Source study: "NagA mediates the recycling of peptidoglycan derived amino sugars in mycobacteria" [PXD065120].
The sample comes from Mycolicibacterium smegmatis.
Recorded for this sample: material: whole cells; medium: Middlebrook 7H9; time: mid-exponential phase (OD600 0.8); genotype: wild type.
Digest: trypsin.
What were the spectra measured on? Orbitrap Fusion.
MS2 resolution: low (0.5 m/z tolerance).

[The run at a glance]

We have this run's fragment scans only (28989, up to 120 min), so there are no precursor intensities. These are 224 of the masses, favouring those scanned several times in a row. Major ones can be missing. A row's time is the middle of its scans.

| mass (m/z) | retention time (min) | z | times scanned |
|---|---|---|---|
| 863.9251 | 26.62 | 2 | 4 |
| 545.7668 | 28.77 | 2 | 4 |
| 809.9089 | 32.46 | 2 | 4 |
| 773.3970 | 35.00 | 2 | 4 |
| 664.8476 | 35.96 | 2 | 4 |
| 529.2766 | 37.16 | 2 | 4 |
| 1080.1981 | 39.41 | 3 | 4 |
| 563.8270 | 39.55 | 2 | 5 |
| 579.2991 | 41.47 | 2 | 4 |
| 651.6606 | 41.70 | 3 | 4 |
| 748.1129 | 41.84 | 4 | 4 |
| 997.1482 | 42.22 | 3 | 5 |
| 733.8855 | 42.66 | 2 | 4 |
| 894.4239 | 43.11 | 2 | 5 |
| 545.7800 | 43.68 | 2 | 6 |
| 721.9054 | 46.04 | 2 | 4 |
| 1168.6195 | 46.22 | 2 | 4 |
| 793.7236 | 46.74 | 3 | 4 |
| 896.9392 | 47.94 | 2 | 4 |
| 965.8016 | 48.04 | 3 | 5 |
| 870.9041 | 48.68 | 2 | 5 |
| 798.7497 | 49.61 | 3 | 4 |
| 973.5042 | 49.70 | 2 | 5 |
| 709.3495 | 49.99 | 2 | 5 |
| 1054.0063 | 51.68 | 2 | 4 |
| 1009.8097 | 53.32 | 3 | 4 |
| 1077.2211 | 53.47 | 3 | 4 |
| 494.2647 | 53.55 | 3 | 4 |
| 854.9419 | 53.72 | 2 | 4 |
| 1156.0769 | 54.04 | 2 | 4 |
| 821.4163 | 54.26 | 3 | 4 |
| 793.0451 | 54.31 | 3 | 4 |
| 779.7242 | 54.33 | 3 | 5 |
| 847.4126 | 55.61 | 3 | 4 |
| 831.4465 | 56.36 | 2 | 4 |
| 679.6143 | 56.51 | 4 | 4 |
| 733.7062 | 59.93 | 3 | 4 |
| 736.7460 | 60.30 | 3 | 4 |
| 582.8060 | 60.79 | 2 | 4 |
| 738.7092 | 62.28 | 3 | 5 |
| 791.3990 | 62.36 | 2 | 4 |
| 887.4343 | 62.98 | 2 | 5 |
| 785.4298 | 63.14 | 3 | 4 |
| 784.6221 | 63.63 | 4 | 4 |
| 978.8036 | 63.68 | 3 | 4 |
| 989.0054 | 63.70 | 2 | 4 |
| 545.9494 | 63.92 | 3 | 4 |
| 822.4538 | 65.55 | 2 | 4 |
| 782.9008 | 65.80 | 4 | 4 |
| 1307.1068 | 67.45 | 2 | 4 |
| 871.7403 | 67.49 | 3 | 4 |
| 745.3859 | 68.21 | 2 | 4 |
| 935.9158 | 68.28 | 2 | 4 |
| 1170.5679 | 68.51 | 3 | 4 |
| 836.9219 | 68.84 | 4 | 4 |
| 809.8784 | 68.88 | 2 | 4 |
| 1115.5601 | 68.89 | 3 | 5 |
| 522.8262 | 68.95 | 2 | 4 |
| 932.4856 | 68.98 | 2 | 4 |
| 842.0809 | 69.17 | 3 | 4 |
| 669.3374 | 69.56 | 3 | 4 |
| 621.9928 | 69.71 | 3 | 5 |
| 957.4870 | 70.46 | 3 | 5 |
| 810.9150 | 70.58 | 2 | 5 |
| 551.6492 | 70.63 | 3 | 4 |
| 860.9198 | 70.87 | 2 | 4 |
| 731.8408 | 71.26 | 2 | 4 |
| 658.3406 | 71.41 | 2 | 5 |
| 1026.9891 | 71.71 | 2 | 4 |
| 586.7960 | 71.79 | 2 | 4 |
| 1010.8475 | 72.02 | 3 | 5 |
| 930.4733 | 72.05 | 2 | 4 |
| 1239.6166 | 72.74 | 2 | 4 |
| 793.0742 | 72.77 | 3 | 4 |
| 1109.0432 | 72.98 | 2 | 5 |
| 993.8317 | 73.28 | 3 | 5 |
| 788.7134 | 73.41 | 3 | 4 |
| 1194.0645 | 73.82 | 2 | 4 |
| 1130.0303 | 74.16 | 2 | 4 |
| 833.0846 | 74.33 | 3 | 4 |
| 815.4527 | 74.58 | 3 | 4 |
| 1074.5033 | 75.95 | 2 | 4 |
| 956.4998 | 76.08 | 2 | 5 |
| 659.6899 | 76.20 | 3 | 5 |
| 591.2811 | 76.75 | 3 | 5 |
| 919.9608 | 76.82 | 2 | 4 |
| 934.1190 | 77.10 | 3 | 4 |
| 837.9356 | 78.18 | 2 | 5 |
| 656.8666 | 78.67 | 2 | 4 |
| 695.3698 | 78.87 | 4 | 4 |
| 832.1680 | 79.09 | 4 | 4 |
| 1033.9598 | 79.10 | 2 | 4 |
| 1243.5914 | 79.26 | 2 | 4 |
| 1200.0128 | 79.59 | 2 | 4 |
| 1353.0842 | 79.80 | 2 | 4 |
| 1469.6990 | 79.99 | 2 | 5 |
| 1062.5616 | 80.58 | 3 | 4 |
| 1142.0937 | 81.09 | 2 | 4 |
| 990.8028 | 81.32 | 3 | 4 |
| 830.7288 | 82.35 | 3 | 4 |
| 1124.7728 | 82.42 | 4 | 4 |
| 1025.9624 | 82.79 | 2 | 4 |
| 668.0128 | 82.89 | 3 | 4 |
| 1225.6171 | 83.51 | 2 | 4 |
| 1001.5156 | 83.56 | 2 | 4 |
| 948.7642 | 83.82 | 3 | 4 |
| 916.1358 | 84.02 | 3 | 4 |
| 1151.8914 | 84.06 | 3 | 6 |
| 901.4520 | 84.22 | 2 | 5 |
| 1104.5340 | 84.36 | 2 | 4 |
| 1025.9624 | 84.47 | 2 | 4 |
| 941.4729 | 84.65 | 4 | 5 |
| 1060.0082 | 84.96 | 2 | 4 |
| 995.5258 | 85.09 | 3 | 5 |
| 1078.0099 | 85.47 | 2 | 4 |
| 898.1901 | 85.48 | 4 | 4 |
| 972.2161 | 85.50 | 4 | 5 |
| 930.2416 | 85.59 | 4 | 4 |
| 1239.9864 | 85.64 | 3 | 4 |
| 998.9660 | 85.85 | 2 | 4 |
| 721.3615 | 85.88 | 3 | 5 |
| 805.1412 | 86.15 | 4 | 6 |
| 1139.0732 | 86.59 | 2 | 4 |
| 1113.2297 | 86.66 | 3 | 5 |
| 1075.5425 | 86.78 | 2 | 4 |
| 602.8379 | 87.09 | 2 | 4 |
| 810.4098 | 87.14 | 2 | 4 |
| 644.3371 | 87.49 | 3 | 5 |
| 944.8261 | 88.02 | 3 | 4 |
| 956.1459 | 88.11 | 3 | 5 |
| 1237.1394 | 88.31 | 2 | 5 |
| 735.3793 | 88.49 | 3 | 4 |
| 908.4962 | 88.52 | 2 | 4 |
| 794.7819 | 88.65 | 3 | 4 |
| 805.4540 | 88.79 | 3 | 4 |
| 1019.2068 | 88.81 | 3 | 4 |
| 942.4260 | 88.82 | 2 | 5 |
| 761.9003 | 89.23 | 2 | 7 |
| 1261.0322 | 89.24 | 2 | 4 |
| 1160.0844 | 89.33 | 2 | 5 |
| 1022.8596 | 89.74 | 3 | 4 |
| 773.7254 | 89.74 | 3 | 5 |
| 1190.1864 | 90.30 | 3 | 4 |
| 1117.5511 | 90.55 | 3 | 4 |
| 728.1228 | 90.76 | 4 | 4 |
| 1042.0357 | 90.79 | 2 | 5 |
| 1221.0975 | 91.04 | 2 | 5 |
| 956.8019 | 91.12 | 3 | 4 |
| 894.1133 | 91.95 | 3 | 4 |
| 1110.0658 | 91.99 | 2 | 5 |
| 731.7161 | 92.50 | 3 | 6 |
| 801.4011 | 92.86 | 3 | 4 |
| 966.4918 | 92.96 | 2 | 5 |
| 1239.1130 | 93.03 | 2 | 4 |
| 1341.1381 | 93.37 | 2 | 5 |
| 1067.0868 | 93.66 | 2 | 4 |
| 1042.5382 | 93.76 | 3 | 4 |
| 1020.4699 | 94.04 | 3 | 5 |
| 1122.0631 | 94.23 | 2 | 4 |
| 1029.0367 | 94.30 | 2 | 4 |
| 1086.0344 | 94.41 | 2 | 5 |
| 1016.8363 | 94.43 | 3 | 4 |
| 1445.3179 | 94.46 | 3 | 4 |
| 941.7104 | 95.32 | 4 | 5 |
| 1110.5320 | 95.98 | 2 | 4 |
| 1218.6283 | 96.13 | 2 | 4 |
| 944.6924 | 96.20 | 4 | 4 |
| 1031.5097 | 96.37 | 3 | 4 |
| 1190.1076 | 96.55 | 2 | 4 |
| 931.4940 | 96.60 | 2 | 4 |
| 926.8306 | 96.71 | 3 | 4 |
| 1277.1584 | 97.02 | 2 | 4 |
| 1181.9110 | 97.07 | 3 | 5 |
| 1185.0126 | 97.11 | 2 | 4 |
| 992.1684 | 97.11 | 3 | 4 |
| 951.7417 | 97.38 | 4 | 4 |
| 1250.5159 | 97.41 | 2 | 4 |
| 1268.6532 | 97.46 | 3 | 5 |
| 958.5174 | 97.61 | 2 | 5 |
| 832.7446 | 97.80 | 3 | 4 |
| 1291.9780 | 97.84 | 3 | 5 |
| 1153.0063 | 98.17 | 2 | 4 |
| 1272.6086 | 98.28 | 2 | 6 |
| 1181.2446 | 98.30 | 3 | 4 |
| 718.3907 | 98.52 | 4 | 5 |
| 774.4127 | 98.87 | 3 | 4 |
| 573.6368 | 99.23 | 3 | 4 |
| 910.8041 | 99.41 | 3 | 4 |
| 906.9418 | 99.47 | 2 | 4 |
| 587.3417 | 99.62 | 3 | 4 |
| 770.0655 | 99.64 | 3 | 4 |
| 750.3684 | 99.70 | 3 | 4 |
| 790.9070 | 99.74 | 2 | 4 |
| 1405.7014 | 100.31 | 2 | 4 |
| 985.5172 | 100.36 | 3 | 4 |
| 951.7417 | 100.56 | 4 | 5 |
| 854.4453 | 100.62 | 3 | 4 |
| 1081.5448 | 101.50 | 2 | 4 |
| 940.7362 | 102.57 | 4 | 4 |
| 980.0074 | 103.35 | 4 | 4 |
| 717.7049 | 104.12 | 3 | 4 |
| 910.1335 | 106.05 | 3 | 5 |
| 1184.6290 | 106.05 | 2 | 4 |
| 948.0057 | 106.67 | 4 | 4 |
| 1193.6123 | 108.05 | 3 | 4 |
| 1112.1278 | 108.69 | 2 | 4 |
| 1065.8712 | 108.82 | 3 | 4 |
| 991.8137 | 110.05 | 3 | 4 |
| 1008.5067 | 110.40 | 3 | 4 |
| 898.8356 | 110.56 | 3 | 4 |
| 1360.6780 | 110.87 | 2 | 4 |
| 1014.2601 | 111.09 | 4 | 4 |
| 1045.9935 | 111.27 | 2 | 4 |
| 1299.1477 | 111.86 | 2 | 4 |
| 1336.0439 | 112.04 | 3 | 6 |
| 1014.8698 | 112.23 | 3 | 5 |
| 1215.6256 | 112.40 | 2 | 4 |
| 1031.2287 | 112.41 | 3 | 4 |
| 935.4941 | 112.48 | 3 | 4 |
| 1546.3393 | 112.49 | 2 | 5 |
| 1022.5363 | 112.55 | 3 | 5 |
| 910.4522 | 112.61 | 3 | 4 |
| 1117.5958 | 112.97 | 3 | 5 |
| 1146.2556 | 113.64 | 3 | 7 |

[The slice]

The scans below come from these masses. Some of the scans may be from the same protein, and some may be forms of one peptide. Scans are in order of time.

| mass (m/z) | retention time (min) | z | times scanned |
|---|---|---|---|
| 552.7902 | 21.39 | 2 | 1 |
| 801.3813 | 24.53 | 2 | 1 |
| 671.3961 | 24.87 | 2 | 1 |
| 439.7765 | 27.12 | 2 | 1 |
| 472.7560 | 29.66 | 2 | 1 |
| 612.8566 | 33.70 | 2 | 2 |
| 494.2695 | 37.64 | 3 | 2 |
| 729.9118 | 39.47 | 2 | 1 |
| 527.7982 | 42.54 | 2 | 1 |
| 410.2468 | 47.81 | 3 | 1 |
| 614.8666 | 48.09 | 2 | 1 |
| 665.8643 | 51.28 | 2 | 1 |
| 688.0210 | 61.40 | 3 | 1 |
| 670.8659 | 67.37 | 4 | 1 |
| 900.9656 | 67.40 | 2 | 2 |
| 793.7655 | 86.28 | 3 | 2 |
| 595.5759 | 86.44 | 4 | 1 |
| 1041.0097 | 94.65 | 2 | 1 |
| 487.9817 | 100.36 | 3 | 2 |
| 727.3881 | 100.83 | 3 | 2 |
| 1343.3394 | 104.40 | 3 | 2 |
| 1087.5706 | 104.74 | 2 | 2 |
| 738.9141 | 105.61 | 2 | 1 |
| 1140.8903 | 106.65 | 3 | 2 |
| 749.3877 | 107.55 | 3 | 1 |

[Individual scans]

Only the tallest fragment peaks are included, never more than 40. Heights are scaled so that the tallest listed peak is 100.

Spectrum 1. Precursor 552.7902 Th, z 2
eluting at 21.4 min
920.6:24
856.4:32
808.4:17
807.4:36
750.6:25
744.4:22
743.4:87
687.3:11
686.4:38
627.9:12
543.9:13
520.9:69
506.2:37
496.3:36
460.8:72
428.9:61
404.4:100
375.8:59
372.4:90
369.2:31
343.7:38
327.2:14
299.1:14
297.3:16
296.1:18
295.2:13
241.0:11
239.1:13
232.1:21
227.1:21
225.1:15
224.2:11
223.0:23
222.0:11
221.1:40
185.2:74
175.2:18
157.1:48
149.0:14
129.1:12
Rank 1: LALGPM[Oxidation]HHGR
Assignment confidence: very strong, 99%
Close rivals: -
From: Exopolyphosphatase 2 (MSMEG_5413, A0R3B6)
Identified fragments: [(157.1, "a2"), (175.2, "y1"), (185.2, "b2"), (232.1, "y2"), (327.2, "y5^2+ or a4"), (369.2, "y3"), (375.8, "y6^2+"), (404.4, "y7^2+"), (460.8, "y8^2+"), (496.3, "y9^2+"), (506.2, "y4"), (543.9, "prec-18^2+"), (807.4, "y7"), (808.4, "y7 isotope"), (920.6, "y8")]

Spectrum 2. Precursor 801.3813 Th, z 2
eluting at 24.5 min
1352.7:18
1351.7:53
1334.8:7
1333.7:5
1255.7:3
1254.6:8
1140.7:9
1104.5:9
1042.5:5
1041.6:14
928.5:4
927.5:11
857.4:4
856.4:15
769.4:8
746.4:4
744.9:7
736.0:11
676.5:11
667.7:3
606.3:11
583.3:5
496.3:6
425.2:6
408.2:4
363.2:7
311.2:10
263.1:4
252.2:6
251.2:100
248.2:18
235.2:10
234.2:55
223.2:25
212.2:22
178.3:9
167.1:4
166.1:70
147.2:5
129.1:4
Rank 1: IHPNVNASYNEDTK
Assignment confidence: very strong, 99%
Close rivals: -
From: Dihydrolipoamide acetyltransferase component of pyruvate dehydrogenase complex (sucB, I7GD73)
Identified fragments: [(129.1, "y1-18"), (147.2, "y1"), (223.2, "a2"), (234.2, "b2-17"), (248.2, "y2"), (251.2, "b2"), (363.2, "y3"), (606.3, "y5"), (676.5, "y12^2+"), (736.0, "y13-18^2+"), (744.9, "y13^2+"), (746.4, "b7"), (769.4, "y6"), (856.4, "y7"), (857.4, "y7 isotope"), (927.5, "y8"), (928.5, "y8 isotope"), (1041.6, "y9"), (1042.5, "y9 isotope"), (1140.7, "y10"), (1254.6, "y11"), (1255.7, "y11 isotope"), (1333.7, "y12-18"), (1334.8, "y12-17"), (1351.7, "y12"), (1352.7, "y12 isotope")]

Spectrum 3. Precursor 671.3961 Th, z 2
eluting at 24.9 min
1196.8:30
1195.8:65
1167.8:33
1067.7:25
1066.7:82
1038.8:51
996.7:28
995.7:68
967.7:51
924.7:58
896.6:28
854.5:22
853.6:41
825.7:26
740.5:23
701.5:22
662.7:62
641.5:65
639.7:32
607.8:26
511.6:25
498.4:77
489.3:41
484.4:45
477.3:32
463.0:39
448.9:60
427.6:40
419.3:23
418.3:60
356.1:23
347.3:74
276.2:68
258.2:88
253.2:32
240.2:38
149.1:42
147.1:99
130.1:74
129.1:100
Rank 1: IRKQDVLAAAEK
Assignment confidence: very strong, 99%
Close rivals: -
From: Dihydrolipoamide acetyltransferase component of pyruvate dehydrogenase complex (sucB, I7GD73)
Identified fragments: [(129.1, "y1-18"), (147.1, "y1"), (276.2, "y2"), (347.3, "y3"), (418.3, "y4"), (419.3, "y4 isotope"), (463.0, "b8^2+"), (489.3, "y5"), (498.4, "a4 or b9^2+"), (641.5, "b5"), (662.7, "prec-18^2+"), (701.5, "y7"), (740.5, "b6"), (825.7, "a7"), (853.6, "b7"), (854.5, "b7 isotope"), (896.6, "a8"), (924.7, "b8"), (995.7, "b9"), (996.7, "b9 isotope"), (1066.7, "b10"), (1067.7, "b10 isotope"), (1195.8, "b11"), (1196.8, "b11 isotope")]

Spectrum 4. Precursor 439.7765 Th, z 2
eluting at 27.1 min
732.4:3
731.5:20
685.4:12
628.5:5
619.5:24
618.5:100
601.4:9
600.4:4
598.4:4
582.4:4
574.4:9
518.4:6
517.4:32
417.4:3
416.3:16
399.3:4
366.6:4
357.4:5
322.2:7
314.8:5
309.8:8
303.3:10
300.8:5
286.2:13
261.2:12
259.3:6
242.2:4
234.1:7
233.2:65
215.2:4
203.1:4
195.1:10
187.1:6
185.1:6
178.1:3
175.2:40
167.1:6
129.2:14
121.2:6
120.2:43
Rank 1: FLTTIKR
Assignment confidence: very strong, 99%
Close rivals: -
From: Dihydrolipoamide acetyltransferase component of pyruvate dehydrogenase complex (sucB, I7GD73)
Identified fragments: [(175.2, "y1"), (233.2, "a2"), (259.3, "y4^2+"), (261.2, "b2"), (286.2, "y2-17"), (303.3, "y2"), (309.8, "y5^2+"), (399.3, "y3-17"), (416.3, "y3"), (417.4, "y3 isotope"), (517.4, "y4"), (518.4, "y4 isotope"), (600.4, "y5-18"), (601.4, "y5-17"), (618.5, "y5"), (619.5, "y5 isotope"), (731.5, "y6"), (732.4, "y6 isotope")]

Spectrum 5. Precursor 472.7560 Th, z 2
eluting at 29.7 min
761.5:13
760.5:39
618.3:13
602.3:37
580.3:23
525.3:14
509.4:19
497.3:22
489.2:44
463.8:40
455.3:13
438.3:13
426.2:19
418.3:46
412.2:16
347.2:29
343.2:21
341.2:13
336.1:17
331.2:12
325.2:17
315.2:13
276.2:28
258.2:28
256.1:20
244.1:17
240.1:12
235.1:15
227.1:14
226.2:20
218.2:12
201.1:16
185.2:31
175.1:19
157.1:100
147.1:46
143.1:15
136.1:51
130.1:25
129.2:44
Compared with scan 3, this peptide measures about 397.28 Da lighter. The peaks in common include that scan's y1, y2, y3, y4 and y5. Moved by the same mass: scan 3's b5 to 244.1 (b2 here), b6 to 343.2 (b3 here).
Rank 1: QDVLAAAEK
Assignment confidence: very strong, 99%
Close rivals: -
From: Dihydrolipoamide acetyltransferase component of pyruvate dehydrogenase complex (sucB, I7GD73)
Identified fragments: [(129.2, "y1-18"), (147.1, "y1"), (226.2, "b2-18"), (244.1, "b2"), (258.2, "y2-18"), (276.2, "y2"), (315.2, "a3"), (325.2, "b3-18"), (343.2, "b3"), (347.2, "y3"), (418.3, "y4"), (438.3, "b4-18"), (463.8, "prec-18^2+"), (489.2, "y5"), (509.4, "b5-18"), (580.3, "b6-18"), (602.3, "y6")]

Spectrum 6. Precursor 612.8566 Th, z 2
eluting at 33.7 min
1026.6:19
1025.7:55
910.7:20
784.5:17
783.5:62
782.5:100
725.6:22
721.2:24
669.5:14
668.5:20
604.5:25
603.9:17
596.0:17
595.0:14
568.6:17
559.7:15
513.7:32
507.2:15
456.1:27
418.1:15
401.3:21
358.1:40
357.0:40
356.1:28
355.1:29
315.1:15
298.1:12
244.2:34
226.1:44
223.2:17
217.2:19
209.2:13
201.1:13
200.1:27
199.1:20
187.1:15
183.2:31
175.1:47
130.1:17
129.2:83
Rank 1: AQDKGGPGLLLR
Assignment confidence: very strong, 99%
Close rivals: -
From: Acyl-CoA synthetase (MSMEG_4254, A0R042)
Identified fragments: [(175.1, "y1"), (183.2, "b2-17"), (200.1, "b2"), (298.1, "b3-17"), (315.1, "b3"), (401.3, "y3"), (456.1, "y9^2+"), (513.7, "y10^2+"), (603.9, "prec-18^2+"), (668.5, "y6"), (725.6, "y7"), (782.5, "y8"), (783.5, "y8 isotope"), (910.7, "y9"), (1025.7, "y10"), (1026.6, "y10 isotope")]

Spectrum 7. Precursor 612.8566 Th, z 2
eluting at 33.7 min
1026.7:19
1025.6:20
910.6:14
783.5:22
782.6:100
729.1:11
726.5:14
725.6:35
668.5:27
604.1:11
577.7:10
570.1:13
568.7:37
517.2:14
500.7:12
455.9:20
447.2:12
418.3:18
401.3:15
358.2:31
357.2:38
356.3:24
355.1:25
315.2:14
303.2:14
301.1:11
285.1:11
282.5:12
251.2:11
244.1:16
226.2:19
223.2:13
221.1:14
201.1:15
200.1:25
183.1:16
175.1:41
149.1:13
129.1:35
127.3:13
The same precursor as scan 6 and at about the same time. Shared peaks include scan 6's y1, y3, y6, y7, y8, y9, y9^2+ and y10.
Rank 1: AQDKGGPGLLLR
Assignment confidence: very strong, 99%
Close rivals: -
From: Acyl-CoA synthetase (MSMEG_4254, A0R042)
Identified fragments: [(175.1, "y1"), (183.1, "b2-17"), (200.1, "b2"), (315.2, "b3"), (401.3, "y3"), (455.9, "y9^2+"), (604.1, "prec-18^2+"), (668.5, "y6"), (725.6, "y7"), (726.5, "y7 isotope"), (782.6, "y8"), (783.5, "y8 isotope"), (910.6, "y9"), (1025.6, "y10")]

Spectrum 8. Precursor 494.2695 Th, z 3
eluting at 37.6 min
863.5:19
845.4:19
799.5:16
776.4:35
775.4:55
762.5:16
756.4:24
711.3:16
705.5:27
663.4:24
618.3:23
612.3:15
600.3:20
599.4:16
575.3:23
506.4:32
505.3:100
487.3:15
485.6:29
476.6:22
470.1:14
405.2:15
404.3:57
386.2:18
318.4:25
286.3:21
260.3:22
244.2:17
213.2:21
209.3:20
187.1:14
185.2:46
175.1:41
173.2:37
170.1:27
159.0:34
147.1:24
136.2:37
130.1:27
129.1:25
Rank 1: VM[Oxidation]RPYLSITGTAR
Assignment confidence: very strong, 99%
Close rivals: -
From: Pyridoxamine 5'-phosphate oxidase-related FMN-binding protein (MSMEI_2722, I7FCE2)
Identified fragments: [(136.2, "immonium Y"), (175.1, "y1"), (386.2, "b3-17 or y4-18"), (404.3, "y4"), (405.2, "y4 isotope"), (487.3, "y5-18"), (505.3, "y5"), (506.4, "y5 isotope"), (663.4, "b5"), (705.5, "y7"), (845.4, "b7-18"), (863.5, "b7")]

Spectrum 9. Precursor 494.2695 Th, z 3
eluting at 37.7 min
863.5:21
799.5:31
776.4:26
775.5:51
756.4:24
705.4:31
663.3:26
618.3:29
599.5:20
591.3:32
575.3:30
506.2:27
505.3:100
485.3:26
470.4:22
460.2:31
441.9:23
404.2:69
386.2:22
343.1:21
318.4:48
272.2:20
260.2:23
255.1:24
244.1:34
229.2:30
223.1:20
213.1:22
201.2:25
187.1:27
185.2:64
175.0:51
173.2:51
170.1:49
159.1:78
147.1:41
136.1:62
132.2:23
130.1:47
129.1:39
The same precursor as scan 8 and at about the same time. Recurring here: scan 8's b5, b7, y1, y4, y5 and y7.
Rank 1: VM[Oxidation]RPYLSITGTAR
Assignment confidence: very strong, 99%
Close rivals: -
From: Pyridoxamine 5'-phosphate oxidase-related FMN-binding protein (MSMEI_2722, I7FCE2)
Identified fragments: [(136.1, "immonium Y"), (175.0, "y1"), (229.2, "y2-17 or b2-18"), (386.2, "b3-17 or y4-18"), (404.2, "y4"), (505.3, "y5"), (506.2, "y5 isotope"), (618.3, "y6 or b11^2+"), (663.3, "b5"), (705.4, "y7"), (863.5, "b7")]

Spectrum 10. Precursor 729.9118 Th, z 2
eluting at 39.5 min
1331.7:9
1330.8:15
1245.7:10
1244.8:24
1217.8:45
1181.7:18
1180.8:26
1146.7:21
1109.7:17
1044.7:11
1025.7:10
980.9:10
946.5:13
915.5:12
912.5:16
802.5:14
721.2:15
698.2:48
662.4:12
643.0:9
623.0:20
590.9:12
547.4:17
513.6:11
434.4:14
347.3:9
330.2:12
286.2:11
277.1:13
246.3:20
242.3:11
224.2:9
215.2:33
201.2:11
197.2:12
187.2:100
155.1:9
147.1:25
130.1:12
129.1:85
Rank 1: KLAAENGIDLSTVK
Assignment confidence: very strong, 99%
Close rivals: -
From: Dihydrolipoamide acetyltransferase component of pyruvate dehydrogenase complex (sucB, I7GD73)
Identified fragments: [(129.1, "y1-18"), (147.1, "y1"), (224.2, "b2-18"), (242.3, "b2"), (246.3, "y2"), (347.3, "y3"), (434.4, "y4"), (547.4, "y5"), (662.4, "y6"), (721.2, "prec-18^2+"), (912.5, "b9"), (946.5, "y9"), (1025.7, "b10"), (1146.7, "y11"), (1217.8, "y12"), (1330.8, "y13"), (1331.7, "y13 isotope")]

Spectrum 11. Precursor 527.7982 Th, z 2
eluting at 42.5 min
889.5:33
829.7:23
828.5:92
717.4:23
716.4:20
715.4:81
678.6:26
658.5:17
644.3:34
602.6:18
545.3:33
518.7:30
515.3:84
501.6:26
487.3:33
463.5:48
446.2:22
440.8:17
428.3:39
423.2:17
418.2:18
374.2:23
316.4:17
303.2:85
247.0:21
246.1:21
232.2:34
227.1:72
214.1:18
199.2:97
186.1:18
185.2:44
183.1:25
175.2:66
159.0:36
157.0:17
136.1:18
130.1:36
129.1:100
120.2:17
Rank 1: LLIAEPDGAR
Assignment confidence: very strong, 99%
Close rivals: -
From: Exopolyphosphatase 2 (MSMEG_5413, A0R3B6)
Identified fragments: [(175.2, "y1"), (199.2, "a2"), (227.1, "b2"), (246.1, "y2"), (303.2, "y3"), (418.2, "y4"), (515.3, "y5"), (518.7, "prec-18^2+"), (644.3, "y6"), (715.4, "y7"), (716.4, "y7 isotope"), (828.5, "y8"), (829.7, "y8 isotope")]

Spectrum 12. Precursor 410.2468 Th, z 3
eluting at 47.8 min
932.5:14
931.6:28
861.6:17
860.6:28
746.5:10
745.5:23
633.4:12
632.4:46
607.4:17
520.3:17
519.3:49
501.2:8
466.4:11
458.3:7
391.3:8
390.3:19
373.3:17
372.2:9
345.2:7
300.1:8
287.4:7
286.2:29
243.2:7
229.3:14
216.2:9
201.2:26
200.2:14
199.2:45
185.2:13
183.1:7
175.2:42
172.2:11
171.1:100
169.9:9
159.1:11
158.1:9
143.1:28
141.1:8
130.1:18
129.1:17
Rank 1: VVVADLLESKR
Assignment confidence: very strong, 99%
Close rivals: -
From: Oxidoreductase, zinc-binding dehydrogenase family protein (MSMEG_3603, A0QYB8)
Identified fragments: [(158.1, "y1-17"), (171.1, "a2"), (175.2, "y1"), (185.2, "b4^2+"), (199.2, "b2"), (286.2, "y2-17"), (372.2, "y3-18"), (373.3, "y6^2+ or y3-17"), (390.3, "y3"), (466.4, "y8^2+"), (501.2, "y4-18"), (519.3, "y4"), (520.3, "y4 isotope"), (632.4, "y5"), (633.4, "y5 isotope"), (745.5, "y6"), (746.5, "y6 isotope"), (860.6, "y7"), (861.6, "y7 isotope"), (931.6, "y8"), (932.5, "y8 isotope")]

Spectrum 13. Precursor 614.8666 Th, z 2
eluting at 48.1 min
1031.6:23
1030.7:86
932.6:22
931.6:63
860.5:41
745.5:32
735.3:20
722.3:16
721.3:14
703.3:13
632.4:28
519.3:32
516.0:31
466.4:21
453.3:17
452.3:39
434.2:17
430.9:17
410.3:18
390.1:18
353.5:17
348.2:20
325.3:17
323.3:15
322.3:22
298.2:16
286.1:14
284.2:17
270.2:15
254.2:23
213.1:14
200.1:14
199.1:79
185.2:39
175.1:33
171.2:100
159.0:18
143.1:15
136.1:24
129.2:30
The same neutral mass as scan 12, in a different charge state and at about the same time. Shared peaks include that scan's b2, y1, y3, y4, y5, y6, y7 and y8.
Rank 1: VVVADLLESKR
Assignment confidence: very strong, 99%
Close rivals: -
From: Oxidoreductase, zinc-binding dehydrogenase family protein (MSMEG_3603, A0QYB8)
Identified fragments: [(171.2, "a2"), (175.1, "y1"), (199.1, "b2"), (270.2, "a3"), (286.1, "y2-17"), (298.2, "b3"), (390.1, "y3"), (430.9, "y7^2+"), (466.4, "y8^2+ or b5-18"), (516.0, "y9^2+"), (519.3, "y4"), (632.4, "y5"), (745.5, "y6"), (860.5, "y7"), (931.6, "y8"), (932.6, "y8 isotope"), (1030.7, "y9"), (1031.6, "y9 isotope")]

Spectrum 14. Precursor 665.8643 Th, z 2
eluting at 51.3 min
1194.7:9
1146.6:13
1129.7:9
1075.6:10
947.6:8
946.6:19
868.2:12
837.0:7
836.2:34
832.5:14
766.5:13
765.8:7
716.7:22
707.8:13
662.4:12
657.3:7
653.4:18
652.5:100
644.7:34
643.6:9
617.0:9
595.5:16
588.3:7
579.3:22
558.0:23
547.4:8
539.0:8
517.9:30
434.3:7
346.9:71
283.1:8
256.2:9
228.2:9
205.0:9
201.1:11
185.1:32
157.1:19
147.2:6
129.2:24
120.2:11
Compared with scan 10, this peptide measures about 128.10 Da lighter. Shared peaks include that scan's y1, y4, y5, y6, y9 and y11.
Rank 1: LAAENGIDLSTVK
Assignment confidence: very strong, 99%
Close rivals: -
From: Dihydrolipoamide acetyltransferase component of pyruvate dehydrogenase complex (sucB, I7GD73)
Identified fragments: [(129.2, "y1-18"), (147.2, "y1"), (157.1, "a2"), (185.1, "b2"), (228.2, "a3 or y2-18"), (256.2, "b3"), (434.3, "y4"), (547.4, "y5"), (662.4, "y6"), (832.5, "y8"), (946.6, "y9"), (947.6, "y9 isotope"), (1075.6, "y10"), (1129.7, "y11-17"), (1146.6, "y11")]

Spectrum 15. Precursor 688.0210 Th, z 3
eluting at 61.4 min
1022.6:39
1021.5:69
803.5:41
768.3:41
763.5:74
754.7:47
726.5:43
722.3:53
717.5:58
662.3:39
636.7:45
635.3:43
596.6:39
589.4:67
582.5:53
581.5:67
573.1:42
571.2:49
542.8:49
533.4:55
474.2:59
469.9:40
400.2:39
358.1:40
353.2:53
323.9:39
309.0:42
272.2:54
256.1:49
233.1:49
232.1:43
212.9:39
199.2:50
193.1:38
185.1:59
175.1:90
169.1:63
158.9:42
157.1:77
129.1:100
Rank 1: AISVQM[Oxidation]PALGESVTEGTVTR
Assignment confidence: strong, 90%
Close rivals: -
From: Dihydrolipoamide acetyltransferase component of pyruvate dehydrogenase complex (sucB, I7GD73)
Identified fragments: [(157.1, "a2 or y1-18"), (175.1, "y1"), (185.1, "b2"), (272.2, "b3"), (353.2, "b4-18"), (533.4, "y5"), (662.3, "y6"), (763.5, "y7")]

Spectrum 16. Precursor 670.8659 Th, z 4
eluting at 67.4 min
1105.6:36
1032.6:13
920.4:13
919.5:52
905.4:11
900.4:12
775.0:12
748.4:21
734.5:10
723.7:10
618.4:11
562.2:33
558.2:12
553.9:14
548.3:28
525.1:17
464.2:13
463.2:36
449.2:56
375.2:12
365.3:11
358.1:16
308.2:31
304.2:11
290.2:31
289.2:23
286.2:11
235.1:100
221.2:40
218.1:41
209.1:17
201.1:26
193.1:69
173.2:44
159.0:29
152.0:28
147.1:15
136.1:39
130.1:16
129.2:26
Rank 1: EGYLQSIHRASAPGARYFVLVFAK
Assignment confidence: strong, 90%
Close rivals: -
Identified fragments: [(129.2, "y1-18"), (136.1, "immonium Y"), (147.1, "y1"), (159.0, "a2"), (201.1, "y2-17"), (218.1, "y2"), (289.2, "y5^2+"), (365.3, "y3"), (463.2, "b4"), (734.5, "b14^2+"), (900.4, "a8")]

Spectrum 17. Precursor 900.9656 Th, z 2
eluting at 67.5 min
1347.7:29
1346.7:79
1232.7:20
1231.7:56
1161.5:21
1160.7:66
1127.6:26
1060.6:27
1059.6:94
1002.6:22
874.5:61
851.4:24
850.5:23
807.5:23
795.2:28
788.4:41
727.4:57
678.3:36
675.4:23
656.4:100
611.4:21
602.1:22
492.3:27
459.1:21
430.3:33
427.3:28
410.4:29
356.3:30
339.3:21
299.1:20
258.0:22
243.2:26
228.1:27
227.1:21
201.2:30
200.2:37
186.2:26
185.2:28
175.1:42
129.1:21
Rank 1: LGQGVDATGQFAPEALAR
Assignment confidence: very strong, 99%
Close rivals: -
From: Exopolyphosphatase 2 (MSMEG_5413, A0R3B6)
Identified fragments: [(175.1, "y1"), (228.1, "y2-18"), (299.1, "b3"), (339.3, "b4-17"), (356.3, "b4"), (427.3, "a5"), (430.3, "y4"), (656.4, "y6"), (727.4, "y7"), (874.5, "y8"), (1002.6, "y9"), (1059.6, "y10"), (1060.6, "y10 isotope"), (1127.6, "b12-18"), (1160.7, "y11"), (1161.5, "y11 isotope"), (1231.7, "y12"), (1232.7, "y12 isotope"), (1346.7, "y13"), (1347.7, "y13 isotope")]

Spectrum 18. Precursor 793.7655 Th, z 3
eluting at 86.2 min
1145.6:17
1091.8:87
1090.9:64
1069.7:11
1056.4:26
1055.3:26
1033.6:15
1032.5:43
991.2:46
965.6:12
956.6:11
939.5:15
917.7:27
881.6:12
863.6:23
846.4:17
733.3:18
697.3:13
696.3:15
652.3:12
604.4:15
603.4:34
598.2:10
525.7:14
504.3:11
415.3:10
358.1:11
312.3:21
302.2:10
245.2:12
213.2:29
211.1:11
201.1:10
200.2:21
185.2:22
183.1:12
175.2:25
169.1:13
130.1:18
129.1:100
Rank 1: AKAEFAEREGVNLTFLPFIAR
Assignment confidence: strong, 90%
Close rivals: -
From: Dihydrolipoamide acetyltransferase component of pyruvate dehydrogenase complex (sucB, I7GD73)
Identified fragments: [(175.2, "y1"), (183.1, "b2-17"), (200.2, "b2"), (302.2, "y5^2+"), (603.4, "y5"), (604.4, "y5 isotope"), (652.3, "b12^2+"), (863.6, "y7"), (881.6, "y15^2+"), (1032.5, "b9"), (1033.6, "b9 isotope"), (1055.3, "y18^2+"), (1090.9, "y19^2+"), (1145.6, "y20-18^2+")]

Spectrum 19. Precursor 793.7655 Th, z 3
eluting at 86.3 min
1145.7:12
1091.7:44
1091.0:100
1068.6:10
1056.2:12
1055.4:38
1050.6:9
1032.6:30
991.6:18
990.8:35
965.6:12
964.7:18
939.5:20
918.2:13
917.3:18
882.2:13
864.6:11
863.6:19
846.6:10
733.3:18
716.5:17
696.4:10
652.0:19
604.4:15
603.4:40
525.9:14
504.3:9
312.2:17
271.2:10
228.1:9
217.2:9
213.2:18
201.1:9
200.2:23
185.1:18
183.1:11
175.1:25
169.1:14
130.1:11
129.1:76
Same precursor as scan 18 and at about the same time. Recurring here: scan 18's b2, b9, b12^2+, y1, y5, y7, y18^2+ and y19^2+.
Rank 1: AKAEFAEREGVNLTFLPFIAR
Assignment confidence: very strong, 99%
Close rivals: -
From: Dihydrolipoamide acetyltransferase component of pyruvate dehydrogenase complex (sucB, I7GD73)
Identified fragments: [(175.1, "y1"), (183.1, "b2-17"), (200.2, "b2"), (228.1, "y2-18"), (271.2, "b3"), (603.4, "y5"), (604.4, "y5 isotope"), (652.0, "b12^2+"), (716.5, "y6"), (863.6, "y7"), (864.6, "y7 isotope"), (917.3, "y16^2+"), (964.7, "y8"), (965.6, "y8 isotope"), (990.8, "y17^2+"), (1032.6, "b9"), (1055.4, "y18^2+"), (1091.0, "y19^2+"), (1145.7, "y20-18^2+")]

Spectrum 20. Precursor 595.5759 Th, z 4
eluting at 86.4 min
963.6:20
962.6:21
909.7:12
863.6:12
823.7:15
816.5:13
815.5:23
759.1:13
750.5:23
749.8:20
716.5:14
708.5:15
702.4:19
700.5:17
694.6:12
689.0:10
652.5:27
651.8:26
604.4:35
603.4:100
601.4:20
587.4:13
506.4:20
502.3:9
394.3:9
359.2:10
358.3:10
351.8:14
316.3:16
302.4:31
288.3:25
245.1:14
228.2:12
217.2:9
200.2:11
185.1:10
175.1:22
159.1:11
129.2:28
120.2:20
The same neutral mass as scan 18, at another charge and at about the same time. Recurring here: scan 18's b2, y1, y5, y5^2+ and y7.
Rank 1: AKAEFAEREGVNLTFLPFIAR
Assignment confidence: very strong, 99%
Close rivals: -
From: Dihydrolipoamide acetyltransferase component of pyruvate dehydrogenase complex (sucB, I7GD73)
Identified fragments: [(120.2, "immonium F"), (175.1, "y1"), (200.2, "b2"), (228.2, "y2-18"), (302.4, "y5^2+"), (506.4, "y4"), (601.4, "b6-17"), (603.4, "y5"), (604.4, "y5 isotope"), (651.8, "b12^2+"), (708.5, "b13^2+"), (716.5, "y6"), (759.1, "b14^2+"), (823.7, "b15-18^2+"), (863.6, "y7")]

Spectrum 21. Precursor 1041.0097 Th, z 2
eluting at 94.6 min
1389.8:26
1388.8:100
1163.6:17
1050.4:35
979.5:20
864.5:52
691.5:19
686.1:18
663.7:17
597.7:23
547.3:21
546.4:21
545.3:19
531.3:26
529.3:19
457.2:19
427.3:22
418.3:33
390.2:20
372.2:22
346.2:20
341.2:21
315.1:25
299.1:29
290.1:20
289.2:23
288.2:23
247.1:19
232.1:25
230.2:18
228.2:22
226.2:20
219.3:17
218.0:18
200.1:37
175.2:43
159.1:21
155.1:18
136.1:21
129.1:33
Rank 1: VFGC[Carbamidomethyl]QTPGALADSFVIGADR
Assignment confidence: very strong, 99%
Close rivals: -
From: Oxidoreductase, zinc-binding dehydrogenase family protein (MSMEG_3603, A0QYB8)
Identified fragments: [(175.2, "y1"), (247.1, "b2"), (418.3, "y4"), (531.3, "y5"), (864.5, "y8"), (979.5, "y9"), (1050.4, "y10"), (1163.6, "y11"), (1388.8, "y14"), (1389.8, "y14 isotope")]

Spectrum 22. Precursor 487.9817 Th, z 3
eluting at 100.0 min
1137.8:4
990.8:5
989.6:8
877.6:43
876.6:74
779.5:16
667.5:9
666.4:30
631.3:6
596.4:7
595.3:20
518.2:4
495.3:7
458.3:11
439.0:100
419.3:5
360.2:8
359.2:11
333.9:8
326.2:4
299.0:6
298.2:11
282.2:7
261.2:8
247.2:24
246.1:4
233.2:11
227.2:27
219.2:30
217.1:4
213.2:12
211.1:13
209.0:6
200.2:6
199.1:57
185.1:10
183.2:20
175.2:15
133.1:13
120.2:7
Rank 1: ILVFLPLAHVLAR
Assignment confidence: very strong, 99%
Close rivals: -
From: Acyl-CoA synthetase (MSMEG_4254, A0R042)
Identified fragments: [(120.2, "immonium F"), (175.2, "y1"), (199.1, "a2"), (227.2, "b2"), (246.1, "y2"), (298.2, "y5^2+ or a3"), (326.2, "b3"), (333.9, "y6^2+"), (359.2, "y3"), (439.0, "y8^2+"), (458.3, "y4"), (495.3, "y9^2+"), (595.3, "y5"), (596.4, "y5 isotope"), (666.4, "y6"), (667.5, "y6 isotope"), (779.5, "y7"), (876.6, "y8"), (877.6, "y8 isotope"), (989.6, "y9"), (990.8, "y9 isotope")]

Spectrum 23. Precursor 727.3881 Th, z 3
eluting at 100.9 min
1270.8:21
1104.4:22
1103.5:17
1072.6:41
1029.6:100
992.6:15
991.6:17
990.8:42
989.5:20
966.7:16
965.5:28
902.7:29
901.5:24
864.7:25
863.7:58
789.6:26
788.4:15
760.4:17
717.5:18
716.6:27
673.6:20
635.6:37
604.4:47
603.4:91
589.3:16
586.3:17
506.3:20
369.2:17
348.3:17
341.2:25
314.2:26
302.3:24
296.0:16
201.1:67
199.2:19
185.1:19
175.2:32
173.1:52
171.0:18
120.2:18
Against scan 20, the neutral mass is about 199.13 Da lighter. The peaks in common include that scan's y1, y4, y5, y5^2+, y6 and y7.
Rank 1: AEFAEREGVNLTFLPFIAR
Assignment confidence: very strong, 99%
Close rivals: -
From: Dihydrolipoamide acetyltransferase component of pyruvate dehydrogenase complex (sucB, I7GD73)
Identified fragments: [(120.2, "immonium F"), (173.1, "a2"), (175.2, "y1"), (201.1, "b2"), (302.3, "y5^2+"), (341.2, "y3-18"), (348.3, "b3"), (506.3, "y4"), (586.3, "y5-17"), (603.4, "y5"), (604.4, "y5 isotope"), (716.6, "y6"), (789.6, "b14^2+"), (863.7, "y7"), (864.7, "y7 isotope"), (902.7, "b16-18^2+"), (989.5, "b9"), (990.8, "y17^2+"), (1103.5, "b10")]

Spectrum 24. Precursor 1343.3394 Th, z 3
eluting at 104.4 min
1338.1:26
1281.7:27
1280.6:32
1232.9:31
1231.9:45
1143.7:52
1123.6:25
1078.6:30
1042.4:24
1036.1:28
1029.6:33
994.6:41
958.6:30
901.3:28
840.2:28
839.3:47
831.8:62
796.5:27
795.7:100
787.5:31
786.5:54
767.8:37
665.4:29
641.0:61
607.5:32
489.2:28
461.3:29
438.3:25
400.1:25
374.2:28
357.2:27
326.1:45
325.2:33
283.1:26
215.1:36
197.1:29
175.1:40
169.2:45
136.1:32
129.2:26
Rank 1: EITYYDAEHLGFAVDTDQGLLSPVIHNAGDLSLGGLAR
Assignment confidence: weak, 60%
Close rivals: other [weak, 40%]
From: Dihydrolipoamide acetyltransferase component of pyruvate dehydrogenase complex (sucB, I7GD73), if the peptide is right
Identified fragments: [(136.1, "immonium Y"), (175.1, "y1"), (215.1, "a2"), (489.2, "b4-18"), (641.0, "y13^2+"), (786.5, "y8"), (787.5, "y8 isotope"), (795.7, "y16^2+"), (839.3, "y17^2+"), (958.6, "y10"), (1029.6, "y11"), (1036.1, "y21-17^2+ or y21-18^2+"), (1143.7, "y12"), (1280.6, "y13"), (1281.7, "y13 isotope")]

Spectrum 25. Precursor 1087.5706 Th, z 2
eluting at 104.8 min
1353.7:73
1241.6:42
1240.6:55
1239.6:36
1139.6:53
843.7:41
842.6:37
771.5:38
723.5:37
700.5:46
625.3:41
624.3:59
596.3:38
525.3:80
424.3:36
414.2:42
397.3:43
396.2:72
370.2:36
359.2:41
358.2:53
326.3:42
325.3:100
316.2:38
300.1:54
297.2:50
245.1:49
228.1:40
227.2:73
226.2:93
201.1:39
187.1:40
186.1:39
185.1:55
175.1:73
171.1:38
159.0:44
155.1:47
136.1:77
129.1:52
Rank 1: VVPGAVAEVITGTEEAELSFR
Assignment confidence: weak, 60%
Close rivals: other [weak, 40%]
From: Exopolyphosphatase 2 (MSMEG_5413, A0R3B6), if the peptide is right
Identified fragments: [(171.1, "a2"), (175.1, "y1"), (424.3, "b5"), (723.5, "b8"), (1239.6, "y11")]

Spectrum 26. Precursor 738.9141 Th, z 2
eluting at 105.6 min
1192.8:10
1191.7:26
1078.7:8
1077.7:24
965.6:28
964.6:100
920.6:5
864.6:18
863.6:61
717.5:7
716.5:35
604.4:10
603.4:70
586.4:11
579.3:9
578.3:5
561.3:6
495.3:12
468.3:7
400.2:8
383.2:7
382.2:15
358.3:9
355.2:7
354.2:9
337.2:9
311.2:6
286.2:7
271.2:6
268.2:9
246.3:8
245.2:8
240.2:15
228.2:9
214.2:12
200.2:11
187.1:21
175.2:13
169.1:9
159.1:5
Relative to scan 23, the neutral mass is about 703.33 Da lighter. Recurring here: that scan's y1, y5, y6 and y7. Shifted by that mass: scan 23's b9 to 286.2 (b3 here), b10 to 400.2 (b4 here).
Rank 1: EGVNLTFLPFIAR
Assignment confidence: very strong, 99%
Close rivals: -
From: Dihydrolipoamide acetyltransferase component of pyruvate dehydrogenase complex (sucB, I7GD73)
Identified fragments: [(159.1, "a2"), (169.1, "b2-18"), (175.2, "y1"), (187.1, "b2"), (228.2, "y2-18"), (268.2, "b3-18"), (286.2, "b3"), (382.2, "b4-18"), (400.2, "b4"), (495.3, "b5-18"), (586.4, "y5-17 or a6"), (603.4, "y5"), (604.4, "y5 isotope"), (716.5, "y6"), (717.5, "y6 isotope"), (863.6, "y7"), (864.6, "y7 isotope"), (964.6, "y8"), (965.6, "y8 isotope"), (1077.7, "y9"), (1078.7, "y9 isotope"), (1191.7, "y10"), (1192.8, "y10 isotope")]

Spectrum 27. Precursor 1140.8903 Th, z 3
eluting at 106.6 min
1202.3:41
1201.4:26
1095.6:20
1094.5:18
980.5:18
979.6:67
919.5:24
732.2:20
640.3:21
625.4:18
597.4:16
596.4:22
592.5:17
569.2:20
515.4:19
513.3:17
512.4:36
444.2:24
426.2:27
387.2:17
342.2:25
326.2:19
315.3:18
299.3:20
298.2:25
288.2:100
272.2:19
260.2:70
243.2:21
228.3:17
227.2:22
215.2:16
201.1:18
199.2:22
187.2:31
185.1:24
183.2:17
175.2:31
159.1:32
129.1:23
Rank 1: TWVGVAGTMTTLSALAQNMTEYDPEQIHLSR
Assignment confidence: strong, 90%
Close rivals: -
From: Exopolyphosphatase 2 (MSMEG_5413, A0R3B6)
Identified fragments: [(159.1, "immonium W"), (175.2, "y1"), (260.2, "a2"), (272.2, "b5^2+"), (288.2, "b2"), (387.2, "b3"), (426.2, "b4-18"), (444.2, "b4"), (512.4, "y4"), (596.4, "b6-18"), (625.4, "y5"), (979.6, "y8"), (980.5, "y8 isotope"), (1094.5, "y9")]

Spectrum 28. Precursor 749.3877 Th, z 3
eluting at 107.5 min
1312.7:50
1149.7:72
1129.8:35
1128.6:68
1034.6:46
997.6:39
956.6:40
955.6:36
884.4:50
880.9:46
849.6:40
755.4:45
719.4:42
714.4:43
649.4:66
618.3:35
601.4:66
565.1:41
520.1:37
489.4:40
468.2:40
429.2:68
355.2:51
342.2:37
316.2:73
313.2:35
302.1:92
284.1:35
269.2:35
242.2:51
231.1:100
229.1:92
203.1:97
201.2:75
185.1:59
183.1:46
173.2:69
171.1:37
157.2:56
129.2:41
Rank 1: TEAALADYVALMIEHSVSAVR
Assignment confidence: very strong, 99%
Close rivals: -
From: Exopolyphosphatase 2 (MSMEG_5413, A0R3B6)
Identified fragments: [(173.2, "y3^2+"), (203.1, "a2"), (231.1, "b2"), (284.1, "b3-18"), (302.1, "b3"), (565.1, "y10^2+"), (618.3, "y6"), (649.4, "y18^3+"), (755.4, "y7"), (880.9, "y16^2+"), (884.4, "y8"), (997.6, "y9"), (1128.6, "y10"), (1129.8, "y10 isotope"), (1312.7, "y12")]

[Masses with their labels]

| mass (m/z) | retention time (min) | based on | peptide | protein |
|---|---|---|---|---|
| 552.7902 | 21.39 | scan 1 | LALGPM[Oxidation]HHGR | Exopolyphosphatase 2 (A0R3B6) |
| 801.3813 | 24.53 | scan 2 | IHPNVNASYNEDTK | sucB |
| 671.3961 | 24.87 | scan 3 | IRKQDVLAAAEK | sucB |
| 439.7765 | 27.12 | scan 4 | FLTTIKR | sucB |
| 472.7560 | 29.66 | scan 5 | QDVLAAAEK | sucB |
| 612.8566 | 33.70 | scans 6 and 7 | AQDKGGPGLLLR | Acyl-CoA synthetase (A0R042) |
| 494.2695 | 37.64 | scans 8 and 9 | VM[Oxidation]RPYLSITGTAR | Pyridoxamine 5'-phosphate oxidase-related FMN-binding protein (I7FCE2) |
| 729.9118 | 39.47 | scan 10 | KLAAENGIDLSTVK | sucB |
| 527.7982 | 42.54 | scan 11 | LLIAEPDGAR | Exopolyphosphatase 2 (A0R3B6) |
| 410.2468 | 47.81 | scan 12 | VVVADLLESKR | Oxidoreductase, zinc-binding dehydrogenase family protein (A0QYB8) |
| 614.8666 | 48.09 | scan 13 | VVVADLLESKR | Oxidoreductase, zinc-binding dehydrogenase family protein (A0QYB8) |
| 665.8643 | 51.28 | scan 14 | LAAENGIDLSTVK | sucB |
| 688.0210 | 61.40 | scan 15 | AISVQM[Oxidation]PALGESVTEGTVTR | sucB |
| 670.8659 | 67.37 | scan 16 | EGYLQSIHRASAPGARYFVLVFAK | - |
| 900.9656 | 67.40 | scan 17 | LGQGVDATGQFAPEALAR | Exopolyphosphatase 2 (A0R3B6) |
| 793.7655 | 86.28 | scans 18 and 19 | AKAEFAEREGVNLTFLPFIAR | sucB |
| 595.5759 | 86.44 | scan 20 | AKAEFAEREGVNLTFLPFIAR | sucB |
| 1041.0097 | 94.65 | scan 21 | VFGC[Carbamidomethyl]QTPGALADSFVIGADR | Oxidoreductase, zinc-binding dehydrogenase family protein (A0QYB8) |
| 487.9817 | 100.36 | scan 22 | ILVFLPLAHVLAR | Acyl-CoA synthetase (A0R042) |
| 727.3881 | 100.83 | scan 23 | AEFAEREGVNLTFLPFIAR | sucB |
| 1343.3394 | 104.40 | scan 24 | EITYYDAEHLGFAVDTDQGLLSPVIHNAGDLSLGGLAR (uncertain) | sucB, if the peptide is right |
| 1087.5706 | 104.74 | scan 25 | VVPGAVAEVITGTEEAELSFR (uncertain) | Exopolyphosphatase 2 (A0R3B6), if the peptide is right |
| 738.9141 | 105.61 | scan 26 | EGVNLTFLPFIAR | sucB |
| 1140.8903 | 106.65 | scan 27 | TWVGVAGTMTTLSALAQNMTEYDPEQIHLSR | Exopolyphosphatase 2 (A0R3B6) |
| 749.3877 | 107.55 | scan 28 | TEAALADYVALMIEHSVSAVR | Exopolyphosphatase 2 (A0R3B6) |

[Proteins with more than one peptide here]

- Scans 1, 11, 17, 27 and 28: 5 peptides of Exopolyphosphatase 2 (MSMEG_5413, A0R3B6). These scans cover residues 20-29, 42-80, 212-242 and 264-273 of its 316 residues. Scan 25 may belong here too.
- Scans 2, 3, 4, 5, 10, 14, 15, 18, 19, 20, 23 and 26: 10 peptides of Dihydrolipoamide acetyltransferase component of pyruvate dehydrogenase complex (sucB, I7GD73). These scans cover residues 2-21, 280-293, 301-312, 392-412, 420-433 and 566-572 of its 585 residues. Scan 24 may belong here too.
- Scans 6, 7 and 22: 2 peptides of Acyl-CoA synthetase (MSMEG_4254, A0R042). These scans cover residues 227-239 and 313-324 of its 599 residues.
- Scans 12, 13 and 21: 2 peptides of Oxidoreductase, zinc-binding dehydrogenase family protein (MSMEG_3603, A0QYB8). These scans cover residues 113-132 and 196-206 of its 348 residues.